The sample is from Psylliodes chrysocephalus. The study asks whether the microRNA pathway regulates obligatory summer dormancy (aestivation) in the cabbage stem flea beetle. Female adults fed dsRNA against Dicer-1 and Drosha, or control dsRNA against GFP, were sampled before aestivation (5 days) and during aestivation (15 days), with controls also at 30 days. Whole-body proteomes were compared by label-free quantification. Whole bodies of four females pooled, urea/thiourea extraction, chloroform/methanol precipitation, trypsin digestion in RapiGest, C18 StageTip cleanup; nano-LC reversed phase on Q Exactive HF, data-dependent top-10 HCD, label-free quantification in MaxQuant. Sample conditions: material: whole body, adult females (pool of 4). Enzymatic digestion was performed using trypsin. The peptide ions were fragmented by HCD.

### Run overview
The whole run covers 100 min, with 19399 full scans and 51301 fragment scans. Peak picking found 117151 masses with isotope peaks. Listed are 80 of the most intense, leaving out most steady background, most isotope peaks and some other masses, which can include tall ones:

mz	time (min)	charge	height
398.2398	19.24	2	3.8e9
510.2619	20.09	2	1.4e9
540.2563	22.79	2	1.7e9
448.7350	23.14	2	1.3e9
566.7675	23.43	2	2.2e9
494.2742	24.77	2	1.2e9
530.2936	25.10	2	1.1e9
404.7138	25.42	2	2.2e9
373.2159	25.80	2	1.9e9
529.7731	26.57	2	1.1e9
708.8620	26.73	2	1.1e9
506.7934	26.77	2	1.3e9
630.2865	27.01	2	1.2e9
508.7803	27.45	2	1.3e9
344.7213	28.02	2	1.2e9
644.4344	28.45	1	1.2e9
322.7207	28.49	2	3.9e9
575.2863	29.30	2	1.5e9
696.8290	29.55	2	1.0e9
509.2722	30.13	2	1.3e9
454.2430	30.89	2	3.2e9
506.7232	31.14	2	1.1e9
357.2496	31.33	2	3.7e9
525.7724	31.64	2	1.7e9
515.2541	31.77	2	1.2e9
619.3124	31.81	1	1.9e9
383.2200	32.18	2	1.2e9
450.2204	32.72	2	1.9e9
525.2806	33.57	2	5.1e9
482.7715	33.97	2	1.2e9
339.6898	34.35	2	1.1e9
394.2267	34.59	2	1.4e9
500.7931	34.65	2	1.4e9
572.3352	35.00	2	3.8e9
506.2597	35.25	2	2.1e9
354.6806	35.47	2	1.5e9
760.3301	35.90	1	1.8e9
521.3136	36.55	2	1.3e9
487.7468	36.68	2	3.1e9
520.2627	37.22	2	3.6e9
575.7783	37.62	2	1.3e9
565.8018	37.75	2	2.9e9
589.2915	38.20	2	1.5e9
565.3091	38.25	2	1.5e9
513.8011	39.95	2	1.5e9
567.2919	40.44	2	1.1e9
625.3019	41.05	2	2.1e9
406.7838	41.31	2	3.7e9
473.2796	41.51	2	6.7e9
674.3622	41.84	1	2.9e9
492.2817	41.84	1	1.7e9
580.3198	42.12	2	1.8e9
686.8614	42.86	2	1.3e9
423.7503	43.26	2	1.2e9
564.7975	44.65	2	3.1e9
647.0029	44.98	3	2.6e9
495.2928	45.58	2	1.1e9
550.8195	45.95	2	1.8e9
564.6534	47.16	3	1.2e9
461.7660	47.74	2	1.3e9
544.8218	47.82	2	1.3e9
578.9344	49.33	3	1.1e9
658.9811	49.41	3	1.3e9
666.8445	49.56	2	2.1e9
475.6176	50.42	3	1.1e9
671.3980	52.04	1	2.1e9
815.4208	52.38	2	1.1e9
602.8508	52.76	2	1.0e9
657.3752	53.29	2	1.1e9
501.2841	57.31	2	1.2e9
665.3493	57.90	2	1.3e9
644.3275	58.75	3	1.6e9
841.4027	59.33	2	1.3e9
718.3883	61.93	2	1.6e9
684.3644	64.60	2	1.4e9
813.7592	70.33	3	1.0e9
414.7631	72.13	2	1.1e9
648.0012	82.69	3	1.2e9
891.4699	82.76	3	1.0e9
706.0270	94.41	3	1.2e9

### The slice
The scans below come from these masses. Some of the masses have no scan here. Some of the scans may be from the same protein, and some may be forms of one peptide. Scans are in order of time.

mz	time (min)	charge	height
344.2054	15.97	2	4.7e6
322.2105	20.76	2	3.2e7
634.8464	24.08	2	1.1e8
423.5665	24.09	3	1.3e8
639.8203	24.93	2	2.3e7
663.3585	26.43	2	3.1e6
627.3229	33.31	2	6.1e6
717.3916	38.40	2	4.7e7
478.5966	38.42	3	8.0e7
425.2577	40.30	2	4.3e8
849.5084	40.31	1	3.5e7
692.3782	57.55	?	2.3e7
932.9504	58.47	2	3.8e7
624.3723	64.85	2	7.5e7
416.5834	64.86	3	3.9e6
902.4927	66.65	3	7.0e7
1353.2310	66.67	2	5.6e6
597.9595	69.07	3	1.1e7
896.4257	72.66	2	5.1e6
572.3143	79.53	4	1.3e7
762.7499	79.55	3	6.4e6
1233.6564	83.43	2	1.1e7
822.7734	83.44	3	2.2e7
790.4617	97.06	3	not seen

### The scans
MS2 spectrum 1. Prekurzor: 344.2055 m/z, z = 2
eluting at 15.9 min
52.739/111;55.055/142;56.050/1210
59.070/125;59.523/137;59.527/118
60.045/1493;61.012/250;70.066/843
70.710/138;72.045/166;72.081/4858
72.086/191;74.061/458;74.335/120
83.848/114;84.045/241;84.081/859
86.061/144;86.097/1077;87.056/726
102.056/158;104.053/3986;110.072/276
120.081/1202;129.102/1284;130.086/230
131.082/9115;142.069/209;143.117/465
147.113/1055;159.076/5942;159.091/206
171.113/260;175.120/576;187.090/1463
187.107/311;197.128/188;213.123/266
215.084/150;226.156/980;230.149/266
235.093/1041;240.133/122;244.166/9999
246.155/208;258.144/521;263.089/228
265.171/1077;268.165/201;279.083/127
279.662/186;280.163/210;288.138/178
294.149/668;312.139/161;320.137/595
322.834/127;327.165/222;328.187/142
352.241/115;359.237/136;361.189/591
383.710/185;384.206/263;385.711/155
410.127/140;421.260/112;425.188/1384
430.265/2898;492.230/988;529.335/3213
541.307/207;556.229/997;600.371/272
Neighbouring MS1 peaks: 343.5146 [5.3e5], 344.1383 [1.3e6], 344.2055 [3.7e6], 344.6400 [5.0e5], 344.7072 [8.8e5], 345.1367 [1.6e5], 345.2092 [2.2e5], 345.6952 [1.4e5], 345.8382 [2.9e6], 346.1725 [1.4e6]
Proposed sequence: SAVSVPK, probability 95%
Source protein: Apolipophorin (PSYICH_LOCUS3168, A0A9P0CET2)
Assignments:
  60.045 a1
  70.066 imm(P)
  72.081 imm(V)
  84.081 imm(K-NH3)
  129.102 y1-H2O
  130.086 y1-NH3
  131.082 a2
  143.117 int(AV-CO)
  147.113 y1
  159.076 b2
  171.113 int(AV)
  187.107 int(VS)
  197.128 int(VP)
  226.156 y2-H2O
  230.149 a3
  240.133 b3-H2O
  244.166 y2
  258.144 b3
  265.171 y5^2
  327.165 b4-H2O
  430.265 y4
  529.335 y5
  600.371 y6

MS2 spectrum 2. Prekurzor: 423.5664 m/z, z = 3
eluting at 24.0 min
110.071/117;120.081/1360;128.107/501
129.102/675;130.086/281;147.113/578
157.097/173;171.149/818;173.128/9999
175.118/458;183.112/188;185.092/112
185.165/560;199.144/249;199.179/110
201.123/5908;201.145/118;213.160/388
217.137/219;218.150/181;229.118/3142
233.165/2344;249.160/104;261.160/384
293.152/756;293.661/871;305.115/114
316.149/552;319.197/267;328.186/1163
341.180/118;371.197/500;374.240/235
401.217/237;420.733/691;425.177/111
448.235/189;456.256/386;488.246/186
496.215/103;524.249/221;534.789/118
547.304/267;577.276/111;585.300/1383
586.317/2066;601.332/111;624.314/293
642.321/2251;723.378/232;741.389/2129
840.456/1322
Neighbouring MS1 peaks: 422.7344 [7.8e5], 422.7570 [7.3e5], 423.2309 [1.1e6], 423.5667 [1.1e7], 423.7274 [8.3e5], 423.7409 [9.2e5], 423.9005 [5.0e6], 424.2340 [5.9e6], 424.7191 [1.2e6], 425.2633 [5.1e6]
Proposed sequence: SIDIVVGEHTAK, probability 99%
Source protein: Apolipophorin (PSYICH_LOCUS3168, A0A9P0CET2)
Assignments:
  110.071 imm(H)
  129.102 y1-H2O
  130.086 y1-NH3
  147.113 y1
  157.097 int(VG)
  171.149 int(VV-CO)
  173.128 a2
  183.112 b2-H2O
  185.165 int(IV-CO)
  199.144 int(VV)
  201.123 b2
  213.160 int(IV)
  218.150 y2
  229.118 int(ID)
  293.152 y5^2
  316.149 b3
  319.197 y3
  328.186 int(DIV)
  371.197 y7^2
  420.733 y8^2
  425.177 int(GEHT)
  456.256 y4
  534.789 y10^2
  585.300 y5
  624.314 y6-H2O
  642.321 y6
  723.378 y7-H2O
  741.389 y7
  840.456 y8

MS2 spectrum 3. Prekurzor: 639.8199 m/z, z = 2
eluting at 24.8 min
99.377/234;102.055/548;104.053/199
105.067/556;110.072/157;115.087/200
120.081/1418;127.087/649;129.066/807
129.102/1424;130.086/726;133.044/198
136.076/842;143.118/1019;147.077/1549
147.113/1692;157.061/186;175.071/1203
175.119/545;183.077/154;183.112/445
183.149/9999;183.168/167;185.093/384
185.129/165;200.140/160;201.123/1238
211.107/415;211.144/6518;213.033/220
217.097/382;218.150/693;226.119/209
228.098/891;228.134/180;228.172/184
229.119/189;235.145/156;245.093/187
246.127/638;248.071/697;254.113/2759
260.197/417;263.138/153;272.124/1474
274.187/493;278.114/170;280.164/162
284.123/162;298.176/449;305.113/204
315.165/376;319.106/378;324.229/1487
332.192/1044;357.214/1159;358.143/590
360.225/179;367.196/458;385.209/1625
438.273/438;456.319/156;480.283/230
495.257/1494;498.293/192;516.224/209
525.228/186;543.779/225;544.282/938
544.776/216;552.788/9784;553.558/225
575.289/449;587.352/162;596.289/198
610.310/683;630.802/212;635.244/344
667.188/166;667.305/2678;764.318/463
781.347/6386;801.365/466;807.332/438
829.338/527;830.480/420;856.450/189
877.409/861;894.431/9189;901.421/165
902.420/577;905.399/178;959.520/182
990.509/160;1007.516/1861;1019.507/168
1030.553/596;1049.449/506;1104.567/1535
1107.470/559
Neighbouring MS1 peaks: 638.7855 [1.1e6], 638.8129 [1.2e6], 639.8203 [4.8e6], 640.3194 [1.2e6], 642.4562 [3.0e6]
Proposed sequence: SSPILNGDYNAK, probability 99%
Source protein: Apolipophorin (PSYICH_LOCUS3168, A0A9P0CET2)
Assignments:
  129.102 y1-H2O
  130.086 y1-NH3
  136.076 imm(Y)
  147.077 a2
  147.113 y1
  157.061 b2-H2O
  175.071 b2
  183.149 int(PI-CO)
  185.093 int(SP)
  200.140 y2-H2O
  201.123 y2-NH3
  211.144 int(PI)
  218.150 y2
  228.134 int(LN)
  254.113 b3-H2O
  272.124 b3
  278.114 int(YN)
  280.164 int(SPI-H2O)
  298.176 int(SPI)
  315.165 y3-NH3
  324.229 int(PIL)
  332.192 y3
  357.214 a4
  367.196 b4-H2O
  385.209 b4
  438.273 int(PILN)
  480.283 b5-H2O
  495.257 y4
  498.293 b5
  543.779 y10-H2O^2
  552.788 y10^2
  667.305 y6
  764.318 y7-NH3
  781.347 y7
  877.409 y8-NH3
  894.431 y8
  1007.516 y9
  1104.567 y10

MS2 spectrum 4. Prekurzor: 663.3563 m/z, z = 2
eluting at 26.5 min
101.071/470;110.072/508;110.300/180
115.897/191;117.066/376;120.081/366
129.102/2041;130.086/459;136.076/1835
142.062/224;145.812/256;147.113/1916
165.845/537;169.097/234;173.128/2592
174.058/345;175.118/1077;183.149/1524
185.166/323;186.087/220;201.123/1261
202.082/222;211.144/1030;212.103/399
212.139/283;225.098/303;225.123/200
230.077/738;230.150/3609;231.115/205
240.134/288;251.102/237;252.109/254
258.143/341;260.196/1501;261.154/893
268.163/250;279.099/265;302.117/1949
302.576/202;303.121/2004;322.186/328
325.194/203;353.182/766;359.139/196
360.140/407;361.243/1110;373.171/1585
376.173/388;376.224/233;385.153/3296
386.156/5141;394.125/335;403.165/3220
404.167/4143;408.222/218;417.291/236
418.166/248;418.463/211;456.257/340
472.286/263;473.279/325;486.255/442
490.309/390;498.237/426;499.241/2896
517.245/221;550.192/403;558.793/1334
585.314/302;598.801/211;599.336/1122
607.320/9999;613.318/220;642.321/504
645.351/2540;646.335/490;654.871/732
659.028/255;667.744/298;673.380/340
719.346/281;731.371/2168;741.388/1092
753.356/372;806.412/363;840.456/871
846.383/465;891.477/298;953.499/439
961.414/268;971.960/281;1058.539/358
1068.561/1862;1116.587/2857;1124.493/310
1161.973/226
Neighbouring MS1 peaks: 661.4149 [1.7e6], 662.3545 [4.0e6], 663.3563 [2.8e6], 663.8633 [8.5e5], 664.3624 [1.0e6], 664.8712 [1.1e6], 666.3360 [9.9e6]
Relative to scan 2, this peptide measures about 57.02 Da heavier. The peaks in common include that scan's y1, y4, y6, y7 and y8. Moved by the same mass: that scan's b2 to 258.143, b3 to 373.171.
Proposed sequence: (cam)-SIDIVVGEHTAK, probability 70%
Source protein: Apolipophorin (PSYICH_LOCUS3168, A0A9P0CET2), if the peptide is right
Assignments:
  110.072 imm(H)
  117.066 a1
  129.102 y1-H2O
  130.086 y1-NH3
  147.113 y1
  201.123 y2-NH3
  230.150 a2
  240.134 b2-H2O
  258.143 b2
  373.171 b3
  456.257 y4
  486.255 b4
  642.321 y6
  741.388 y7
  840.456 y8
  1068.561 y10

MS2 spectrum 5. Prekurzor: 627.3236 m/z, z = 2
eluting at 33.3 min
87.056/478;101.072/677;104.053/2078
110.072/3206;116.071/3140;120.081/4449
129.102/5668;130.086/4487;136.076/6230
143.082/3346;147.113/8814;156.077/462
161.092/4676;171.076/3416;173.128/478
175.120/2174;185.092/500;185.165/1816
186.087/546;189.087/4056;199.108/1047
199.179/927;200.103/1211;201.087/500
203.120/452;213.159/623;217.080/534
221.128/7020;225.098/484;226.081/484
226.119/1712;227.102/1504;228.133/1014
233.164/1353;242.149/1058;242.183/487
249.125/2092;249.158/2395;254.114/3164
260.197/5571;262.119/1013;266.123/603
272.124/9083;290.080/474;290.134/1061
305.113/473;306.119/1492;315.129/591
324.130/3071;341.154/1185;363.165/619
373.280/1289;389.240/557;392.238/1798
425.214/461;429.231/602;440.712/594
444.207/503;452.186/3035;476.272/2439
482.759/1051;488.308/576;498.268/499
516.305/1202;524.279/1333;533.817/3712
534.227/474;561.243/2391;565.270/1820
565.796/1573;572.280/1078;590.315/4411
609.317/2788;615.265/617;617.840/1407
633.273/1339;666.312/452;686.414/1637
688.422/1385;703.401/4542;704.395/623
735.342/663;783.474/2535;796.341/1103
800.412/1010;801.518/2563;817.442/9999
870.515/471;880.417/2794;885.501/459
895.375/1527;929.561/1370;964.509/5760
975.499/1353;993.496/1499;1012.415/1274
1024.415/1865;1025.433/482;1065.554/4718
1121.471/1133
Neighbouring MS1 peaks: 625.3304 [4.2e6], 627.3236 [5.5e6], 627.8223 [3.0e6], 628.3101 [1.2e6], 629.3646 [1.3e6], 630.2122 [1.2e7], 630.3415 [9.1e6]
Proposed sequence: STTFNLNSEIK, probability 99%
Source protein: Apolipophorin (PSYICH_LOCUS3168, A0A9P0CET2)
Assignments:
  87.056 imm(N)
  120.081 imm(F)
  129.102 y1-H2O
  130.086 y1-NH3
  147.113 y1
  161.092 a2
  171.076 b2-H2O
  189.087 b2
  217.080 int(SE)
  221.128 int(TF-CO)
  228.133 int(NL)
  249.125 int(TF)
  260.197 y2
  262.119 int(FN)
  272.124 b3-H2O
  290.134 b3
  363.165 int(TFN)
  389.240 y3
  444.207 int(LNSE)
  476.272 y4
  482.759 y8^2
  524.279 y9-H2O^2
  590.315 y5
  703.401 y6
  800.412 y7-NH3
  817.442 y7
  964.509 y8
  1065.554 y9

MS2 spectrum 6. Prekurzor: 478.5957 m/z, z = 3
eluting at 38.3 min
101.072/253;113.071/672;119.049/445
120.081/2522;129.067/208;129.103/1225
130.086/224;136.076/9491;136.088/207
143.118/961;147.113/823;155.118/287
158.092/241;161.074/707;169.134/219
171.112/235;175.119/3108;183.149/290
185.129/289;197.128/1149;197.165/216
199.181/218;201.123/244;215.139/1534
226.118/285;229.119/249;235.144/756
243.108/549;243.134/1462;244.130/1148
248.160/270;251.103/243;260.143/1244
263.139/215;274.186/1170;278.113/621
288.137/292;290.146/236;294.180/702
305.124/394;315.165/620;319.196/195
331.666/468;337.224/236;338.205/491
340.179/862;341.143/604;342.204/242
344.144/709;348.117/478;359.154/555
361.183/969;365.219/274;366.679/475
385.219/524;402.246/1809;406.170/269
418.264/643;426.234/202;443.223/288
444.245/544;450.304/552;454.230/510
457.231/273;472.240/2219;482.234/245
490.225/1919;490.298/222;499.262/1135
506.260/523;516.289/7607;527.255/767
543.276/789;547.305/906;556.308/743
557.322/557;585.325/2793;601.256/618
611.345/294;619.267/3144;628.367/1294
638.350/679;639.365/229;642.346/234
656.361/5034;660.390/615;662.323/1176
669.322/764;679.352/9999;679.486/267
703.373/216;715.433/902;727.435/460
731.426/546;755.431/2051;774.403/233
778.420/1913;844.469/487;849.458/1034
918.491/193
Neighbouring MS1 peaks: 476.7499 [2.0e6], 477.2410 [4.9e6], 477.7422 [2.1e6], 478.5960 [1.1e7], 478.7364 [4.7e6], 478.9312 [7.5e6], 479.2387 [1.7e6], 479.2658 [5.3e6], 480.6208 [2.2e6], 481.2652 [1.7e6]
Proposed sequence: KDDLLAVYNQVR, probability 99%
Source protein: Apolipophorin (PSYICH_LOCUS3168, A0A9P0CET2)
Assignments:
  101.072 imm(Q)
  136.076 imm(Y)
  143.118 int(AV-CO)
  158.092 y1-NH3
  171.112 int(AV)
  175.119 y1
  185.129 int(LA)
  201.123 int(DL-CO)
  226.118 b2-H2O
  229.119 int(DL)
  235.144 int(VY-CO)
  243.108 int(NQ)
  244.130 b2
  263.139 int(VY)
  274.186 y2
  278.113 int(YN)
  331.666 y5-NH3^2
  340.179 y5^2
  341.143 b3-H2O
  342.204 int(DLL)
  344.144 int(DDL)
  359.154 b3
  385.219 y3-NH3
  402.246 y3
  406.170 int(YNQ)
  444.245 a4
  454.230 b4-H2O
  457.231 int(DDLL)
  472.240 b4
  499.262 y4-NH3
  516.289 y4
  585.325 b5
  628.367 a6
  638.350 b6-H2O
  656.361 b6
  662.323 y5-NH3
  679.352 y5
  727.435 a7
  755.431 b7
  778.420 y6
  849.458 y7
  918.491 b8

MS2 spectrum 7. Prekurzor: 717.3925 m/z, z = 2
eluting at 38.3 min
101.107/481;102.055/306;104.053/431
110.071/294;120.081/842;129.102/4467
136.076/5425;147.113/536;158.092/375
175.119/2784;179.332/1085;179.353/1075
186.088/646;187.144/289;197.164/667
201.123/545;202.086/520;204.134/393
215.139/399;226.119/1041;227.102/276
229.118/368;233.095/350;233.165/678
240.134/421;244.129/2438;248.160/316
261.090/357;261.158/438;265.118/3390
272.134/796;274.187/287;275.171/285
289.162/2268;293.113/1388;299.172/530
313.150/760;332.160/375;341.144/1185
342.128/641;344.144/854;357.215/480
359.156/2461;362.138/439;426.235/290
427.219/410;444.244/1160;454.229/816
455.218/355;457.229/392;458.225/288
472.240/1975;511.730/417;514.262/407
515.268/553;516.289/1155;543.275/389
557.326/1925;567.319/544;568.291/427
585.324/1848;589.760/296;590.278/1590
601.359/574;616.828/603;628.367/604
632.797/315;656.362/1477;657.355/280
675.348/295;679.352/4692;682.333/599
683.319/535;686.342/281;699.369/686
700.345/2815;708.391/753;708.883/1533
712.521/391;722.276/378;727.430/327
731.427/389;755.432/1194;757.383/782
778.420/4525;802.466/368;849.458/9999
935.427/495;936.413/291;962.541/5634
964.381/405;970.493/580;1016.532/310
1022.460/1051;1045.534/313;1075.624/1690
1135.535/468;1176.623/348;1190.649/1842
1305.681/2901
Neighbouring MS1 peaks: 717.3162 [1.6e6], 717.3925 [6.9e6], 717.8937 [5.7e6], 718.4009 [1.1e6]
Same neutral mass as scan 6, in a different charge state and at about the same time. Shared peaks include scan 6's b6, b7, y1, y2, y4, y5, y6 and y7.
Proposed sequence: KDDLLAVYNQVR, probability 99%
Source protein: Apolipophorin (PSYICH_LOCUS3168, A0A9P0CET2)
Assignments:
  101.107 a1
  136.076 imm(Y)
  158.092 y1-NH3
  175.119 y1
  201.123 int(DL-CO)
  226.119 b2-H2O
  227.102 b2-NH3
  229.118 int(DL)
  244.129 b2
  274.187 y2
  341.144 b3-H2O
  342.128 b3-NH3
  344.144 int(DDL)
  359.156 b3
  444.244 a4
  454.229 b4-H2O
  455.218 b4-NH3
  457.229 int(DDLL)
  472.240 b4
  516.289 y4
  557.326 a5
  567.319 b5-H2O
  585.324 b5
  628.367 a6
  656.362 b6
  679.352 y5
  708.391 precursor-H2O^2
  708.883 precursor-NH3^2
  727.430 a7
  755.432 b7
  778.420 y6
  849.458 y7
  962.541 y8
  1075.624 y9
  1190.649 y10
  1305.681 y11

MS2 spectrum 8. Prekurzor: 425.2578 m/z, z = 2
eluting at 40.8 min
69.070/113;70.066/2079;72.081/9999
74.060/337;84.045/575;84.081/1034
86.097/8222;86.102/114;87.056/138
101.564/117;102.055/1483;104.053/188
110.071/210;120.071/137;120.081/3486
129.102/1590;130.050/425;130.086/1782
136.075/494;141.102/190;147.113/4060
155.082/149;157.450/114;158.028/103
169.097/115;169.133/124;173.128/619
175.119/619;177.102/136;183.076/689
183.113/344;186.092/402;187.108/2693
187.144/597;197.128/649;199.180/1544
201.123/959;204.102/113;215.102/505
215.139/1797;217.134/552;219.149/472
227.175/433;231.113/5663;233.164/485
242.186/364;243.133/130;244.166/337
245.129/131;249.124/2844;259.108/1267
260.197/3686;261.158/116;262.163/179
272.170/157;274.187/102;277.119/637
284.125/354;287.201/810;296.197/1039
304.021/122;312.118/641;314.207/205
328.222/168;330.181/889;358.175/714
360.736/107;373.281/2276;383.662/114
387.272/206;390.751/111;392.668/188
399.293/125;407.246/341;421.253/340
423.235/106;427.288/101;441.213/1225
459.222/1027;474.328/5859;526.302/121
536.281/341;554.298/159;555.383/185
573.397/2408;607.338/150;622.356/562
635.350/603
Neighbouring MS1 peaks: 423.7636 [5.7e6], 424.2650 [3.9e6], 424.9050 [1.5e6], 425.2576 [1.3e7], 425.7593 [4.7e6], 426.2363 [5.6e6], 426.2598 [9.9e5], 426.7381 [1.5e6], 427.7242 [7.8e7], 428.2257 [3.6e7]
Proposed sequence: EFVTLIK, probability 95%
Source protein: Apolipophorin (PSYICH_LOCUS3168, A0A9P0CET2)
Assignments:
  72.081 imm(V)
  74.060 imm(T)
  84.045 imm(E-H2O)
  84.081 imm(K-NH3)
  86.097 imm(L/I)
  102.055 a1
  120.081 imm(F)
  129.102 y1-H2O
  130.086 y1-NH3
  147.113 y1
  173.128 int(VT-CO)
  183.113 int(VT-H2O)
  187.144 int(TL-CO)
  197.128 int(TL-H2O)
  199.180 int(LI-CO)
  201.123 int(VT)
  215.139 int(TL)
  227.175 int(LI)
  242.186 y2-H2O
  249.124 a2
  259.108 b2-H2O
  260.197 y2
  277.119 b2
  287.201 y5^2
  296.197 int(VTL-H2O)
  314.207 int(VTL)
  328.222 int(TLI)
  358.175 b3-H2O
  360.736 y6^2
  373.281 y3
  427.288 int(VTLI)
  459.222 b4-H2O
  474.328 y4
  555.383 y5-H2O
  573.397 y5

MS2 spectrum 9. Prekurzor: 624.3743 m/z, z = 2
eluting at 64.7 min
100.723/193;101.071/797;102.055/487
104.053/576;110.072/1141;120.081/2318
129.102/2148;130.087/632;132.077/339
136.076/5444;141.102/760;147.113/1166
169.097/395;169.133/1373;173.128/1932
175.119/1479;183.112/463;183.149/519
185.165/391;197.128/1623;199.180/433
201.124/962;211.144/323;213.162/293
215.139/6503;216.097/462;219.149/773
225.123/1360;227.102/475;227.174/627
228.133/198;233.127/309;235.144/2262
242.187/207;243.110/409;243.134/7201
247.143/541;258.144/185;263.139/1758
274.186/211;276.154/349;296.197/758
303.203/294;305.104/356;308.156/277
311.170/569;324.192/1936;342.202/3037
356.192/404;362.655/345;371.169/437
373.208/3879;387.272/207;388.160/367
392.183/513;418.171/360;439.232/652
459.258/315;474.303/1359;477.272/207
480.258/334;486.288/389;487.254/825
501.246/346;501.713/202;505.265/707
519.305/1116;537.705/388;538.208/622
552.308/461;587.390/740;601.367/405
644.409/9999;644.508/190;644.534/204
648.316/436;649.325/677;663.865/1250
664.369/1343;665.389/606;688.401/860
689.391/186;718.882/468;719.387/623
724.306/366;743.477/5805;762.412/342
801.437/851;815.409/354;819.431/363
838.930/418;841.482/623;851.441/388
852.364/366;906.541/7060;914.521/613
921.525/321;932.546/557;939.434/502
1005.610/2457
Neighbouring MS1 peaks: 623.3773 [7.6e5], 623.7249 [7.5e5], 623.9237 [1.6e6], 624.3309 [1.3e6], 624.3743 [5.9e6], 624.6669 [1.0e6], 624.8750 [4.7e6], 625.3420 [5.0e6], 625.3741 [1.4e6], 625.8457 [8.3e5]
Proposed sequence: ELVYVGLSLVR, probability 99%
Source protein: Apolipophorin (PSYICH_LOCUS3168, A0A9P0CET2)
Assignments:
  102.055 a1
  136.076 imm(Y)
  173.128 int(LS-CO)
  175.119 y1
  183.112 int(LS-H2O)
  185.165 int(LV-CO)
  201.124 int(LS)
  213.162 int(LV)
  215.139 a2
  225.123 b2-H2O
  235.144 int(VY-CO)
  243.134 b2
  258.144 int(GLS)
  263.139 int(VY)
  274.186 y2
  324.192 b3-H2O
  342.202 b3
  387.272 y3
  474.303 y4
  477.272 a4
  487.254 b4-H2O
  505.265 b4
  587.390 y5
  644.409 y6
  743.477 y7
  906.541 y8
  1005.610 y9

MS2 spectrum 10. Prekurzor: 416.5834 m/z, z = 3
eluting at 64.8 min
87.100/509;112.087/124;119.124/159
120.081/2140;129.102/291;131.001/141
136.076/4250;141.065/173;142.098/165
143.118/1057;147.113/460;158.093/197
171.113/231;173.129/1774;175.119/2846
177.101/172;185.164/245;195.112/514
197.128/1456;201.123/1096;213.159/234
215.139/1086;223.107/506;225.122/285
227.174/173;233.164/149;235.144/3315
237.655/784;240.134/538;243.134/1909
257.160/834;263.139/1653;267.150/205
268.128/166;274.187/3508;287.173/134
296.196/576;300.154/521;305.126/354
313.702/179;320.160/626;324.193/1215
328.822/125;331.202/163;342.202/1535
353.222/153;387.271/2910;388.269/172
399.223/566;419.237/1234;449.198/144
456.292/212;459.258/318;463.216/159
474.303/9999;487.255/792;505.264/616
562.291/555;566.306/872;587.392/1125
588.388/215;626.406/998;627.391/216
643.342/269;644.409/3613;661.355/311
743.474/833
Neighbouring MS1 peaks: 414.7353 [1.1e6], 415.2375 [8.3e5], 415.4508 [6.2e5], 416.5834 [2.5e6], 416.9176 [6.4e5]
The same neutral mass as scan 9, at another charge and at about the same time. Recurring here: scan 9's b4, y1, y2, y3, y4, y5, y6 and y7.
Proposed sequence: ELVYVGLSLVR, probability 99%
Source protein: Apolipophorin (PSYICH_LOCUS3168, A0A9P0CET2)
Assignments:
  112.087 imm(R-NH3)
  136.076 imm(Y)
  143.118 int(GL-CO)
  158.093 y1-NH3
  171.113 int(GL)
  173.129 int(LS-CO)
  175.119 y1
  185.164 int(LV-CO)
  201.123 int(LS)
  213.159 int(LV)
  215.139 a2
  225.122 b2-H2O
  235.144 int(VY-CO)
  237.655 y4^2
  243.134 b2
  257.160 y2-NH3
  263.139 int(VY)
  274.187 y2
  313.702 y6-H2O^2
  320.160 int(YVG)
  324.193 b3-H2O
  342.202 b3
  387.271 y3
  456.292 y4-H2O
  474.303 y4
  487.255 b4-H2O
  505.264 b4
  587.392 y5
  643.342 b6-H2O
  644.409 y6
  661.355 b6
  743.474 y7

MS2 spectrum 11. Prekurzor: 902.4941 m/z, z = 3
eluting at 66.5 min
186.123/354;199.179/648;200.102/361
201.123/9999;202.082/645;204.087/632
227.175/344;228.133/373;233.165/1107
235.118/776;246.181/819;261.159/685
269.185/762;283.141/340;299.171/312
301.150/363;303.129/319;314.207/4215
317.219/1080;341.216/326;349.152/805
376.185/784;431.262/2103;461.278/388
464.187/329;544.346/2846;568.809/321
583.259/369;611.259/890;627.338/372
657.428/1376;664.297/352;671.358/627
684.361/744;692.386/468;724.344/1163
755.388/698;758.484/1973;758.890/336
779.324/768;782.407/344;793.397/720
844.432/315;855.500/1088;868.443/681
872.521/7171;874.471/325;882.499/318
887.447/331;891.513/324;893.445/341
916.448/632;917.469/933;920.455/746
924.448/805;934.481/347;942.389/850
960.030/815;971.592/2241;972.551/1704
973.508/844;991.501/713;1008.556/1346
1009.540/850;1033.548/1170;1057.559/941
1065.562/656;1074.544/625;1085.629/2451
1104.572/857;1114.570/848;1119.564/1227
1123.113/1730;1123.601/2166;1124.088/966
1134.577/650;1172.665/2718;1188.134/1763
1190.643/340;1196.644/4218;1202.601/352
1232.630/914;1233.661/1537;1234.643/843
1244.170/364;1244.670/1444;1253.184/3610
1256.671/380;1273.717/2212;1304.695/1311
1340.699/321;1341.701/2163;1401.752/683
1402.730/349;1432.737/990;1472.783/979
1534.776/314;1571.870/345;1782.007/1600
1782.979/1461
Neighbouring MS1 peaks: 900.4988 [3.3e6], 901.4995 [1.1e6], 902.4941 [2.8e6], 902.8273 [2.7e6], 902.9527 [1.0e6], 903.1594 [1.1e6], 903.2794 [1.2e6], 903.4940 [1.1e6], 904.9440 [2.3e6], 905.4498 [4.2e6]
Proposed sequence: SIIFDNPHPIVAQTSNVNTILNAVK, probability 99%
Source protein: Apolipophorin (PSYICH_LOCUS3168, A0A9P0CET2)
Assignments:
  199.179 int(II-CO)
  200.102 int(AQ)
  201.123 b2
  202.082 int(SN)
  227.175 int(II)
  228.133 int(LN)
  233.165 int(IF-CO)
  235.118 int(PH)
  246.181 y2
  261.159 int(IF)
  283.141 int(AQT-H2O)
  299.171 int(VAQ)
  301.150 int(AQT)
  303.129 int(TSN)
  314.207 b3
  317.219 y3
  341.216 int(ILN)
  376.185 int(IFD)
  431.262 y4
  461.278 b4
  464.187 int(DNPH)
  544.346 y5
  657.428 y6
  692.386 y13-H2O^2
  758.484 y7
  758.890 b14-NH3^2
  855.500 y8-NH3
  872.521 y8
  882.499 y17-H2O^2
  891.513 y17^2
  917.469 b17^2
  924.448 b8
  960.030 y18^2
  971.592 y9
  1008.556 y19^2
  1085.629 y10
  1114.570 y21-NH3^2
  1123.113 y21^2
  1134.577 b10
  1172.665 y11
  1188.134 y22-NH3^2
  1196.644 y22^2
  1233.661 b11
  1244.170 y23-H2O^2
  1244.670 y23-NH3^2
  1253.184 y23^2
  1256.671 y12-NH3
  1273.717 y12
  1304.695 b12
  1401.752 y13
  1432.737 b13
  1472.783 y14
  1571.870 y15
  1782.007 y17

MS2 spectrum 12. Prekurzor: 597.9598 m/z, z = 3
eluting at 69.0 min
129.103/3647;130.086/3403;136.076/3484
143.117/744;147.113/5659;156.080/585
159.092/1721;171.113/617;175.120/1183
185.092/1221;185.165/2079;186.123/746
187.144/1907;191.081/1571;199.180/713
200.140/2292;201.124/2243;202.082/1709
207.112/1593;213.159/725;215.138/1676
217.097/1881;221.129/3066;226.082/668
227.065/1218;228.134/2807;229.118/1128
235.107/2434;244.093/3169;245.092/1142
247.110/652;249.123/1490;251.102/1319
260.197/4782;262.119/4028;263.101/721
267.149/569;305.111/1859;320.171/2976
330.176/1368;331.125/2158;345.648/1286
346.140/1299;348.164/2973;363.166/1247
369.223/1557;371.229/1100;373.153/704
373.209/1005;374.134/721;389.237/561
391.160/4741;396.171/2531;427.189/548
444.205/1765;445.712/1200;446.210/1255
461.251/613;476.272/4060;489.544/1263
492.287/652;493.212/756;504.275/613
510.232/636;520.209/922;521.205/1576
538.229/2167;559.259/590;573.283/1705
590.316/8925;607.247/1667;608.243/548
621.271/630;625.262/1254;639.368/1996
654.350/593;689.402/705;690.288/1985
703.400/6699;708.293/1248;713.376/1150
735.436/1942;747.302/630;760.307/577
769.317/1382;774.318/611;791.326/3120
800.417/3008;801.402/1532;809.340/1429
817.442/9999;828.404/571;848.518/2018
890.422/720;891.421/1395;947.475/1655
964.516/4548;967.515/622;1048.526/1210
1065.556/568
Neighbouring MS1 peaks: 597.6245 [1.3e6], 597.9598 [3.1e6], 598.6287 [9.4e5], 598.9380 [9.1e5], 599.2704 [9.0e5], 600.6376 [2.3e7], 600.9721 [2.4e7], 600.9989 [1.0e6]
Proposed sequence: QDFFSTTFNLNSEIK via the M+1 peak, probability 99%
Source protein: Apolipophorin (PSYICH_LOCUS3168, A0A9P0CET2)
Assignments:
  129.103 y1-H2O
  130.086 y1-NH3
  147.113 y1
  200.140 int(NL-CO)
  202.082 int(NS)
  207.112 int(FS-CO)
  217.097 int(FS-H2O)
  221.129 int(TF-CO)
  226.082 b2-H2O
  227.065 b2-NH3
  228.134 int(NL)
  235.107 int(FS)
  244.093 b2
  249.123 int(TF)
  260.197 y2
  262.119 int(FN)
  263.101 int(DF)
  331.125 int(NSE)
  363.166 a3
  371.229 y3-H2O
  373.153 b3-H2O
  374.134 b3-NH3
  389.237 y3
  391.160 b3
  476.272 y4
  510.232 a4
  521.205 b4-NH3
  538.229 b4
  573.283 y5-NH3
  590.316 y5
  607.247 b5-H2O
  625.262 b5
  703.400 y6
  708.293 b6-H2O
  800.417 y7-NH3
  809.340 b7-H2O
  817.442 y7
  947.475 y8-NH3
  964.516 y8
  1048.526 y9-NH3
  1065.556 y9

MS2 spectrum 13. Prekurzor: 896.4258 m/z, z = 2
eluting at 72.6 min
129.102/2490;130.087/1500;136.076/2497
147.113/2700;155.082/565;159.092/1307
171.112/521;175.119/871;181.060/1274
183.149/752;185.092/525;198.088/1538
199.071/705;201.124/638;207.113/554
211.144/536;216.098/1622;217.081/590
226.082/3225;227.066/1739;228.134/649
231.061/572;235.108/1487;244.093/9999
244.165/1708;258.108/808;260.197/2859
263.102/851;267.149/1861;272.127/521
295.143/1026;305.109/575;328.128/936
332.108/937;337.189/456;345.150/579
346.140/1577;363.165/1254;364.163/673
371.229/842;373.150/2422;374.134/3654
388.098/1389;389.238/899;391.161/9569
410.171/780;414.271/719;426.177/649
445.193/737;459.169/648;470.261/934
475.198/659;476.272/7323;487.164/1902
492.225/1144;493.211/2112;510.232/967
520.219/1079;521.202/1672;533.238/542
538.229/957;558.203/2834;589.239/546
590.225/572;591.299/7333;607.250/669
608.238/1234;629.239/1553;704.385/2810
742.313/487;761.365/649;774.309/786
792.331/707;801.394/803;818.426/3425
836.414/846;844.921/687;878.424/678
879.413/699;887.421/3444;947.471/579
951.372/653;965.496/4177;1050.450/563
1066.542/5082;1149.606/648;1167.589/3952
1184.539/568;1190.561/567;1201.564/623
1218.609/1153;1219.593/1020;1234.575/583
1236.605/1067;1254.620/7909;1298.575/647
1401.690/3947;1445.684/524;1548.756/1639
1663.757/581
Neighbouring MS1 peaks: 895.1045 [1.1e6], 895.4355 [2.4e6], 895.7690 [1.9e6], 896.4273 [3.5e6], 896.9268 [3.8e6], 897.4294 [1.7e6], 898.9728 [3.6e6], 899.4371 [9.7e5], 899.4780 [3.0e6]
Relative to scan 5, this peptide measures about 538.20 Da heavier. Recurring here: that scan's y1, y2, y3 and y4.
Proposed sequence: QDFFSTTFNLN(deam)SEIK, probability 99%
Source protein: Apolipophorin (PSYICH_LOCUS3168, A0A9P0CET2)
Assignments:
  129.102 y1-H2O
  130.087 y1-NH3
  147.113 y1
  199.071 int(SE-H2O)
  207.113 int(FS-CO)
  216.098 a2
  217.081 int(SE)
  226.082 b2-H2O
  227.066 b2-NH3
  228.134 int(NL)
  235.108 int(FS)
  244.093 b2
  260.197 y2
  263.102 int(DF)
  267.149 int(FF-CO)
  295.143 int(FF)
  332.108 int(N(deam)SE)
  363.165 a3
  371.229 y3-H2O
  373.150 b3-H2O
  374.134 b3-NH3
  389.238 y3
  391.161 b3
  410.171 int(DFF)
  445.193 int(LN(deam)SE)
  476.272 y4
  510.232 a4
  520.219 b4-H2O
  521.202 b4-NH3
  538.229 b4
  591.299 y5
  607.250 b5-H2O
  608.238 b5-NH3
  704.385 y6
  801.394 y7-NH3
  818.426 y7
  887.421 precursor-H2O^2
  965.496 y8
  1066.542 y9
  1167.589 y10
  1236.605 y11-H2O
  1254.620 y11
  1298.575 b11-H2O
  1401.690 y12
  1548.756 y13

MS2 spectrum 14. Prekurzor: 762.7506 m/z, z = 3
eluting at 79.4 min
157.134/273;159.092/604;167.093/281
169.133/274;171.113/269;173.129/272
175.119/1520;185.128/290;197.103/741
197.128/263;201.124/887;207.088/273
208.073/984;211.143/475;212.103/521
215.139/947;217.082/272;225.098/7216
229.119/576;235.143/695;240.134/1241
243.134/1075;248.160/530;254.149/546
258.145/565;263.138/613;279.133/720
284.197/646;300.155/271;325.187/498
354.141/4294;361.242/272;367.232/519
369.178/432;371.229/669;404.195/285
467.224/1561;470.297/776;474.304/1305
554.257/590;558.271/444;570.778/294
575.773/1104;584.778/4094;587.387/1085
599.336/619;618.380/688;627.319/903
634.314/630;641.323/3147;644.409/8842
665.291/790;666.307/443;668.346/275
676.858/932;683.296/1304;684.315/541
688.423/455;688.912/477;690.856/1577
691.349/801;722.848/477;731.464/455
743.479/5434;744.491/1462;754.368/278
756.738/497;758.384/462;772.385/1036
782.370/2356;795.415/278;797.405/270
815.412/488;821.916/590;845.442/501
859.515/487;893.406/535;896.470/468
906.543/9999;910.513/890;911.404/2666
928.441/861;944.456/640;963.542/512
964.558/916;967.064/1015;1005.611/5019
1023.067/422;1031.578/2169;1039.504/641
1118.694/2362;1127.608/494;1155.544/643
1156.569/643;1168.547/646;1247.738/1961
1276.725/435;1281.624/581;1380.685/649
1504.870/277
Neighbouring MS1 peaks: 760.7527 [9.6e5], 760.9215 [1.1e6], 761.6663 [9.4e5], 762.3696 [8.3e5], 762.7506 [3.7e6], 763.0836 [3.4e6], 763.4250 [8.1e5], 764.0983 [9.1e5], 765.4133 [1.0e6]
Against scan 9, the neutral mass is about 1038.50 Da heavier. Shared peaks include that scan's y1, y4, y5, y6, y7, y8 and y9. Shifted by that mass: scan 9's b2 to 1281.624 (b11 here).
Proposed sequence: SHELSEVEKELVYVGLSLVR, probability 99%
Source protein: Apolipophorin (PSYICH_LOCUS3168, A0A9P0CET2)
Assignments:
  171.113 int(GL)
  173.129 int(LS-CO)
  175.119 y1
  197.103 a2
  201.124 int(LS)
  207.088 b2-H2O
  215.139 int(EL-CO)
  217.082 int(SE)
  225.098 b2
  229.119 int(EV)
  235.143 int(VY-CO)
  240.134 int(EK-H2O)
  243.134 int(EL)
  258.145 int(EK)
  263.138 int(VY)
  354.141 b3
  371.229 int(KEL)
  467.224 b4
  470.297 int(KELV)
  474.304 y4
  554.257 b5
  575.773 b10-H2O^2
  584.778 b10^2
  587.387 y5
  641.323 b11^2
  644.409 y6
  665.291 b6-H2O
  683.296 b6
  688.423 y12^2
  690.856 b12^2
  743.479 y7
  772.385 b13^2
  782.370 b7
  821.916 b14^2
  893.406 b8-H2O
  906.543 y8
  910.513 y16^2
  911.404 b8
  967.064 y17^2
  1005.611 y9
  1023.067 y18-NH3^2
  1031.578 y18^2
  1039.504 b9
  1118.694 y10
  1168.547 b10
  1247.738 y11
  1281.624 b11
  1504.870 y13

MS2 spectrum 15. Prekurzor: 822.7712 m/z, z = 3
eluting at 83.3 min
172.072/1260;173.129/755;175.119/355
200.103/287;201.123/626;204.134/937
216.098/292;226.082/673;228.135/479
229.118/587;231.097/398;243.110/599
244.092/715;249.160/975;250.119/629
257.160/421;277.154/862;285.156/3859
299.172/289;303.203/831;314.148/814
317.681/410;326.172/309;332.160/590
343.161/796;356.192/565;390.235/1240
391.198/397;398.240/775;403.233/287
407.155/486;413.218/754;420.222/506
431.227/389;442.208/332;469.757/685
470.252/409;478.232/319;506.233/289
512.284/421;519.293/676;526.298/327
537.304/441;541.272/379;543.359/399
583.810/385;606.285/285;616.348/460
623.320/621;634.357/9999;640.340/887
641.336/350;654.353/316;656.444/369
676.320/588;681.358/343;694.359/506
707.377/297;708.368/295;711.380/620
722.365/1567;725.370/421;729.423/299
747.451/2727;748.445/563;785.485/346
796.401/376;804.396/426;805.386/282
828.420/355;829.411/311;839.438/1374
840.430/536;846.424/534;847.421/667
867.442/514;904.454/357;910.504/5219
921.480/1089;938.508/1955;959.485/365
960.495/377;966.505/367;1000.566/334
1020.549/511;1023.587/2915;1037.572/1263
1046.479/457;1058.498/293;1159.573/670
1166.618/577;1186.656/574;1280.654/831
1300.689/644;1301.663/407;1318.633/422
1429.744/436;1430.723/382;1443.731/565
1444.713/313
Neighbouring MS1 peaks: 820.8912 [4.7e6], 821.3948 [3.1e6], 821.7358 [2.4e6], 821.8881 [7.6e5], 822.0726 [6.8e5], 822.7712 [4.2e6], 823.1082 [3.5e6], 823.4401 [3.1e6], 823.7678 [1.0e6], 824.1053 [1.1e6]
Proposed sequence: NGILNQAQVVENYLYIPFSVGK, probability 99%
Source protein: Apolipophorin (PSYICH_LOCUS3168, A0A9P0CET2)
Assignments:
  172.072 b2
  200.103 int(QA)
  201.123 int(VE-CO)
  204.134 y2
  216.098 int(EN-CO)
  226.082 int(EN-H2O)
  228.135 int(LN)
  229.118 int(VE)
  243.110 int(NQ)
  244.092 int(EN)
  249.160 int(YL-CO)
  257.160 a3
  277.154 int(YL)
  285.156 b3
  299.172 int(AQV)
  303.203 y3
  314.148 int(NQA)
  317.681 y6^2
  332.160 int(PFS)
  343.161 int(VEN)
  356.192 int(LNQ)
  390.235 y4
  391.198 int(NYL)
  398.240 b4
  407.155 int(ENY)
  431.227 int(PFSV)
  442.208 int(NQAQ)
  512.284 b5
  519.293 y5-H2O
  537.304 y5
  616.348 y6-H2O
  623.320 b6-NH3
  634.357 y6
  640.340 b6
  694.359 b7-NH3
  711.380 b7
  839.438 b8
  910.504 y8
  921.480 b9-NH3
  938.508 b9
  1020.549 b10-NH3
  1023.587 y9
  1037.572 b10
  1166.618 b11
  1186.656 y10
  1280.654 b12
  1300.689 y11
  1429.744 y12
  1443.731 b13

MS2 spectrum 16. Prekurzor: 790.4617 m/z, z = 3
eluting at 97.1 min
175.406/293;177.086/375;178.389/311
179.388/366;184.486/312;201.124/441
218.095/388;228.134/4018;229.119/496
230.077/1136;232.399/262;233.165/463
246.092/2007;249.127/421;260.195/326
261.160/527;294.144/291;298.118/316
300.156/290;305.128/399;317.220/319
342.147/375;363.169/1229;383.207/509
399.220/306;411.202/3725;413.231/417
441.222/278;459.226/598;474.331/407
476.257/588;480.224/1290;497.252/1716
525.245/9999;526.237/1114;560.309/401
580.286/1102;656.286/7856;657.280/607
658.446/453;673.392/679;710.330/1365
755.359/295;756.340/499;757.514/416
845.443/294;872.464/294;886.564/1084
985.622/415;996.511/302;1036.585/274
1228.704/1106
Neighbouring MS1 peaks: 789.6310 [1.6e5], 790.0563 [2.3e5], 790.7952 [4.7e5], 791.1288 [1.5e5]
Proposed sequence: IFLDALLQAGVGDAVEVAITLLK, probability 90%
Source protein: Apolipophorin (PSYICH_LOCUS3168, A0A9P0CET2)
Assignments:
  233.165 a2
  260.195 y2
  261.160 b2
  474.331 y4
  560.309 b5
  658.446 y6
  673.392 b6
  757.514 y7
  886.564 y8
  985.622 y9
  1228.704 y12

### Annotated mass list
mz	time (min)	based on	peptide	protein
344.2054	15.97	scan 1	SAVSVPK	Apolipophorin (A0A9P0CET2)
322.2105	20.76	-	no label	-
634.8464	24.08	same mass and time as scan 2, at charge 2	SIDIVVGEHTAK	Apolipophorin (A0A9P0CET2)
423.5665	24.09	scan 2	SIDIVVGEHTAK	Apolipophorin (A0A9P0CET2)
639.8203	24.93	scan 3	SSPILNGDYNAK	Apolipophorin (A0A9P0CET2)
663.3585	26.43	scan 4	(cam)-SIDIVVGEHTAK (uncertain)	Apolipophorin (A0A9P0CET2), if the peptide is right
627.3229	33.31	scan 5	STTFNLNSEIK	Apolipophorin (A0A9P0CET2)
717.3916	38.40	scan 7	KDDLLAVYNQVR	Apolipophorin (A0A9P0CET2)
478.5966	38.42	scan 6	KDDLLAVYNQVR	Apolipophorin (A0A9P0CET2)
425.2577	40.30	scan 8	EFVTLIK	Apolipophorin (A0A9P0CET2)
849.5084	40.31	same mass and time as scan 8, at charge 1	EFVTLIK	Apolipophorin (A0A9P0CET2)
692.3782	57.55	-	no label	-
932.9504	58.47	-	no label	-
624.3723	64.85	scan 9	ELVYVGLSLVR	Apolipophorin (A0A9P0CET2)
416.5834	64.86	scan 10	ELVYVGLSLVR	Apolipophorin (A0A9P0CET2)
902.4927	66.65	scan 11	SIIFDNPHPIVAQTSNVNTILNAVK	Apolipophorin (A0A9P0CET2)
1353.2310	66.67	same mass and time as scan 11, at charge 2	SIIFDNPHPIVAQTSNVNTILNAVK	Apolipophorin (A0A9P0CET2)
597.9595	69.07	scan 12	QDFFSTTFNLNSEIK via the M+1 peak	Apolipophorin (A0A9P0CET2)
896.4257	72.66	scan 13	QDFFSTTFNLN(deam)SEIK	Apolipophorin (A0A9P0CET2)
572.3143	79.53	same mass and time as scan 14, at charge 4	SHELSEVEKELVYVGLSLVR	Apolipophorin (A0A9P0CET2)
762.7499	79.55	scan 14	SHELSEVEKELVYVGLSLVR	Apolipophorin (A0A9P0CET2)
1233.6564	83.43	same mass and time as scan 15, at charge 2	NGILNQAQVVENYLYIPFSVGK	Apolipophorin (A0A9P0CET2)
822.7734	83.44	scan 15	NGILNQAQVVENYLYIPFSVGK	Apolipophorin (A0A9P0CET2)
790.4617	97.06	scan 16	IFLDALLQAGVGDAVEVAITLLK	Apolipophorin (A0A9P0CET2)

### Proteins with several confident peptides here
- Scans 1, 2, 3, 5, 6, 7, 8, 9, 10, 11, 12, 13, 14, 15 and 16: 12 peptides of Apolipophorin (PSYICH_LOCUS3168, A0A9P0CET2). These scans cover residues 194-220, 225-246, 269-300, 305-323, 330-341 and 355-397 of its 3356 residues. Scan 4 may belong here too.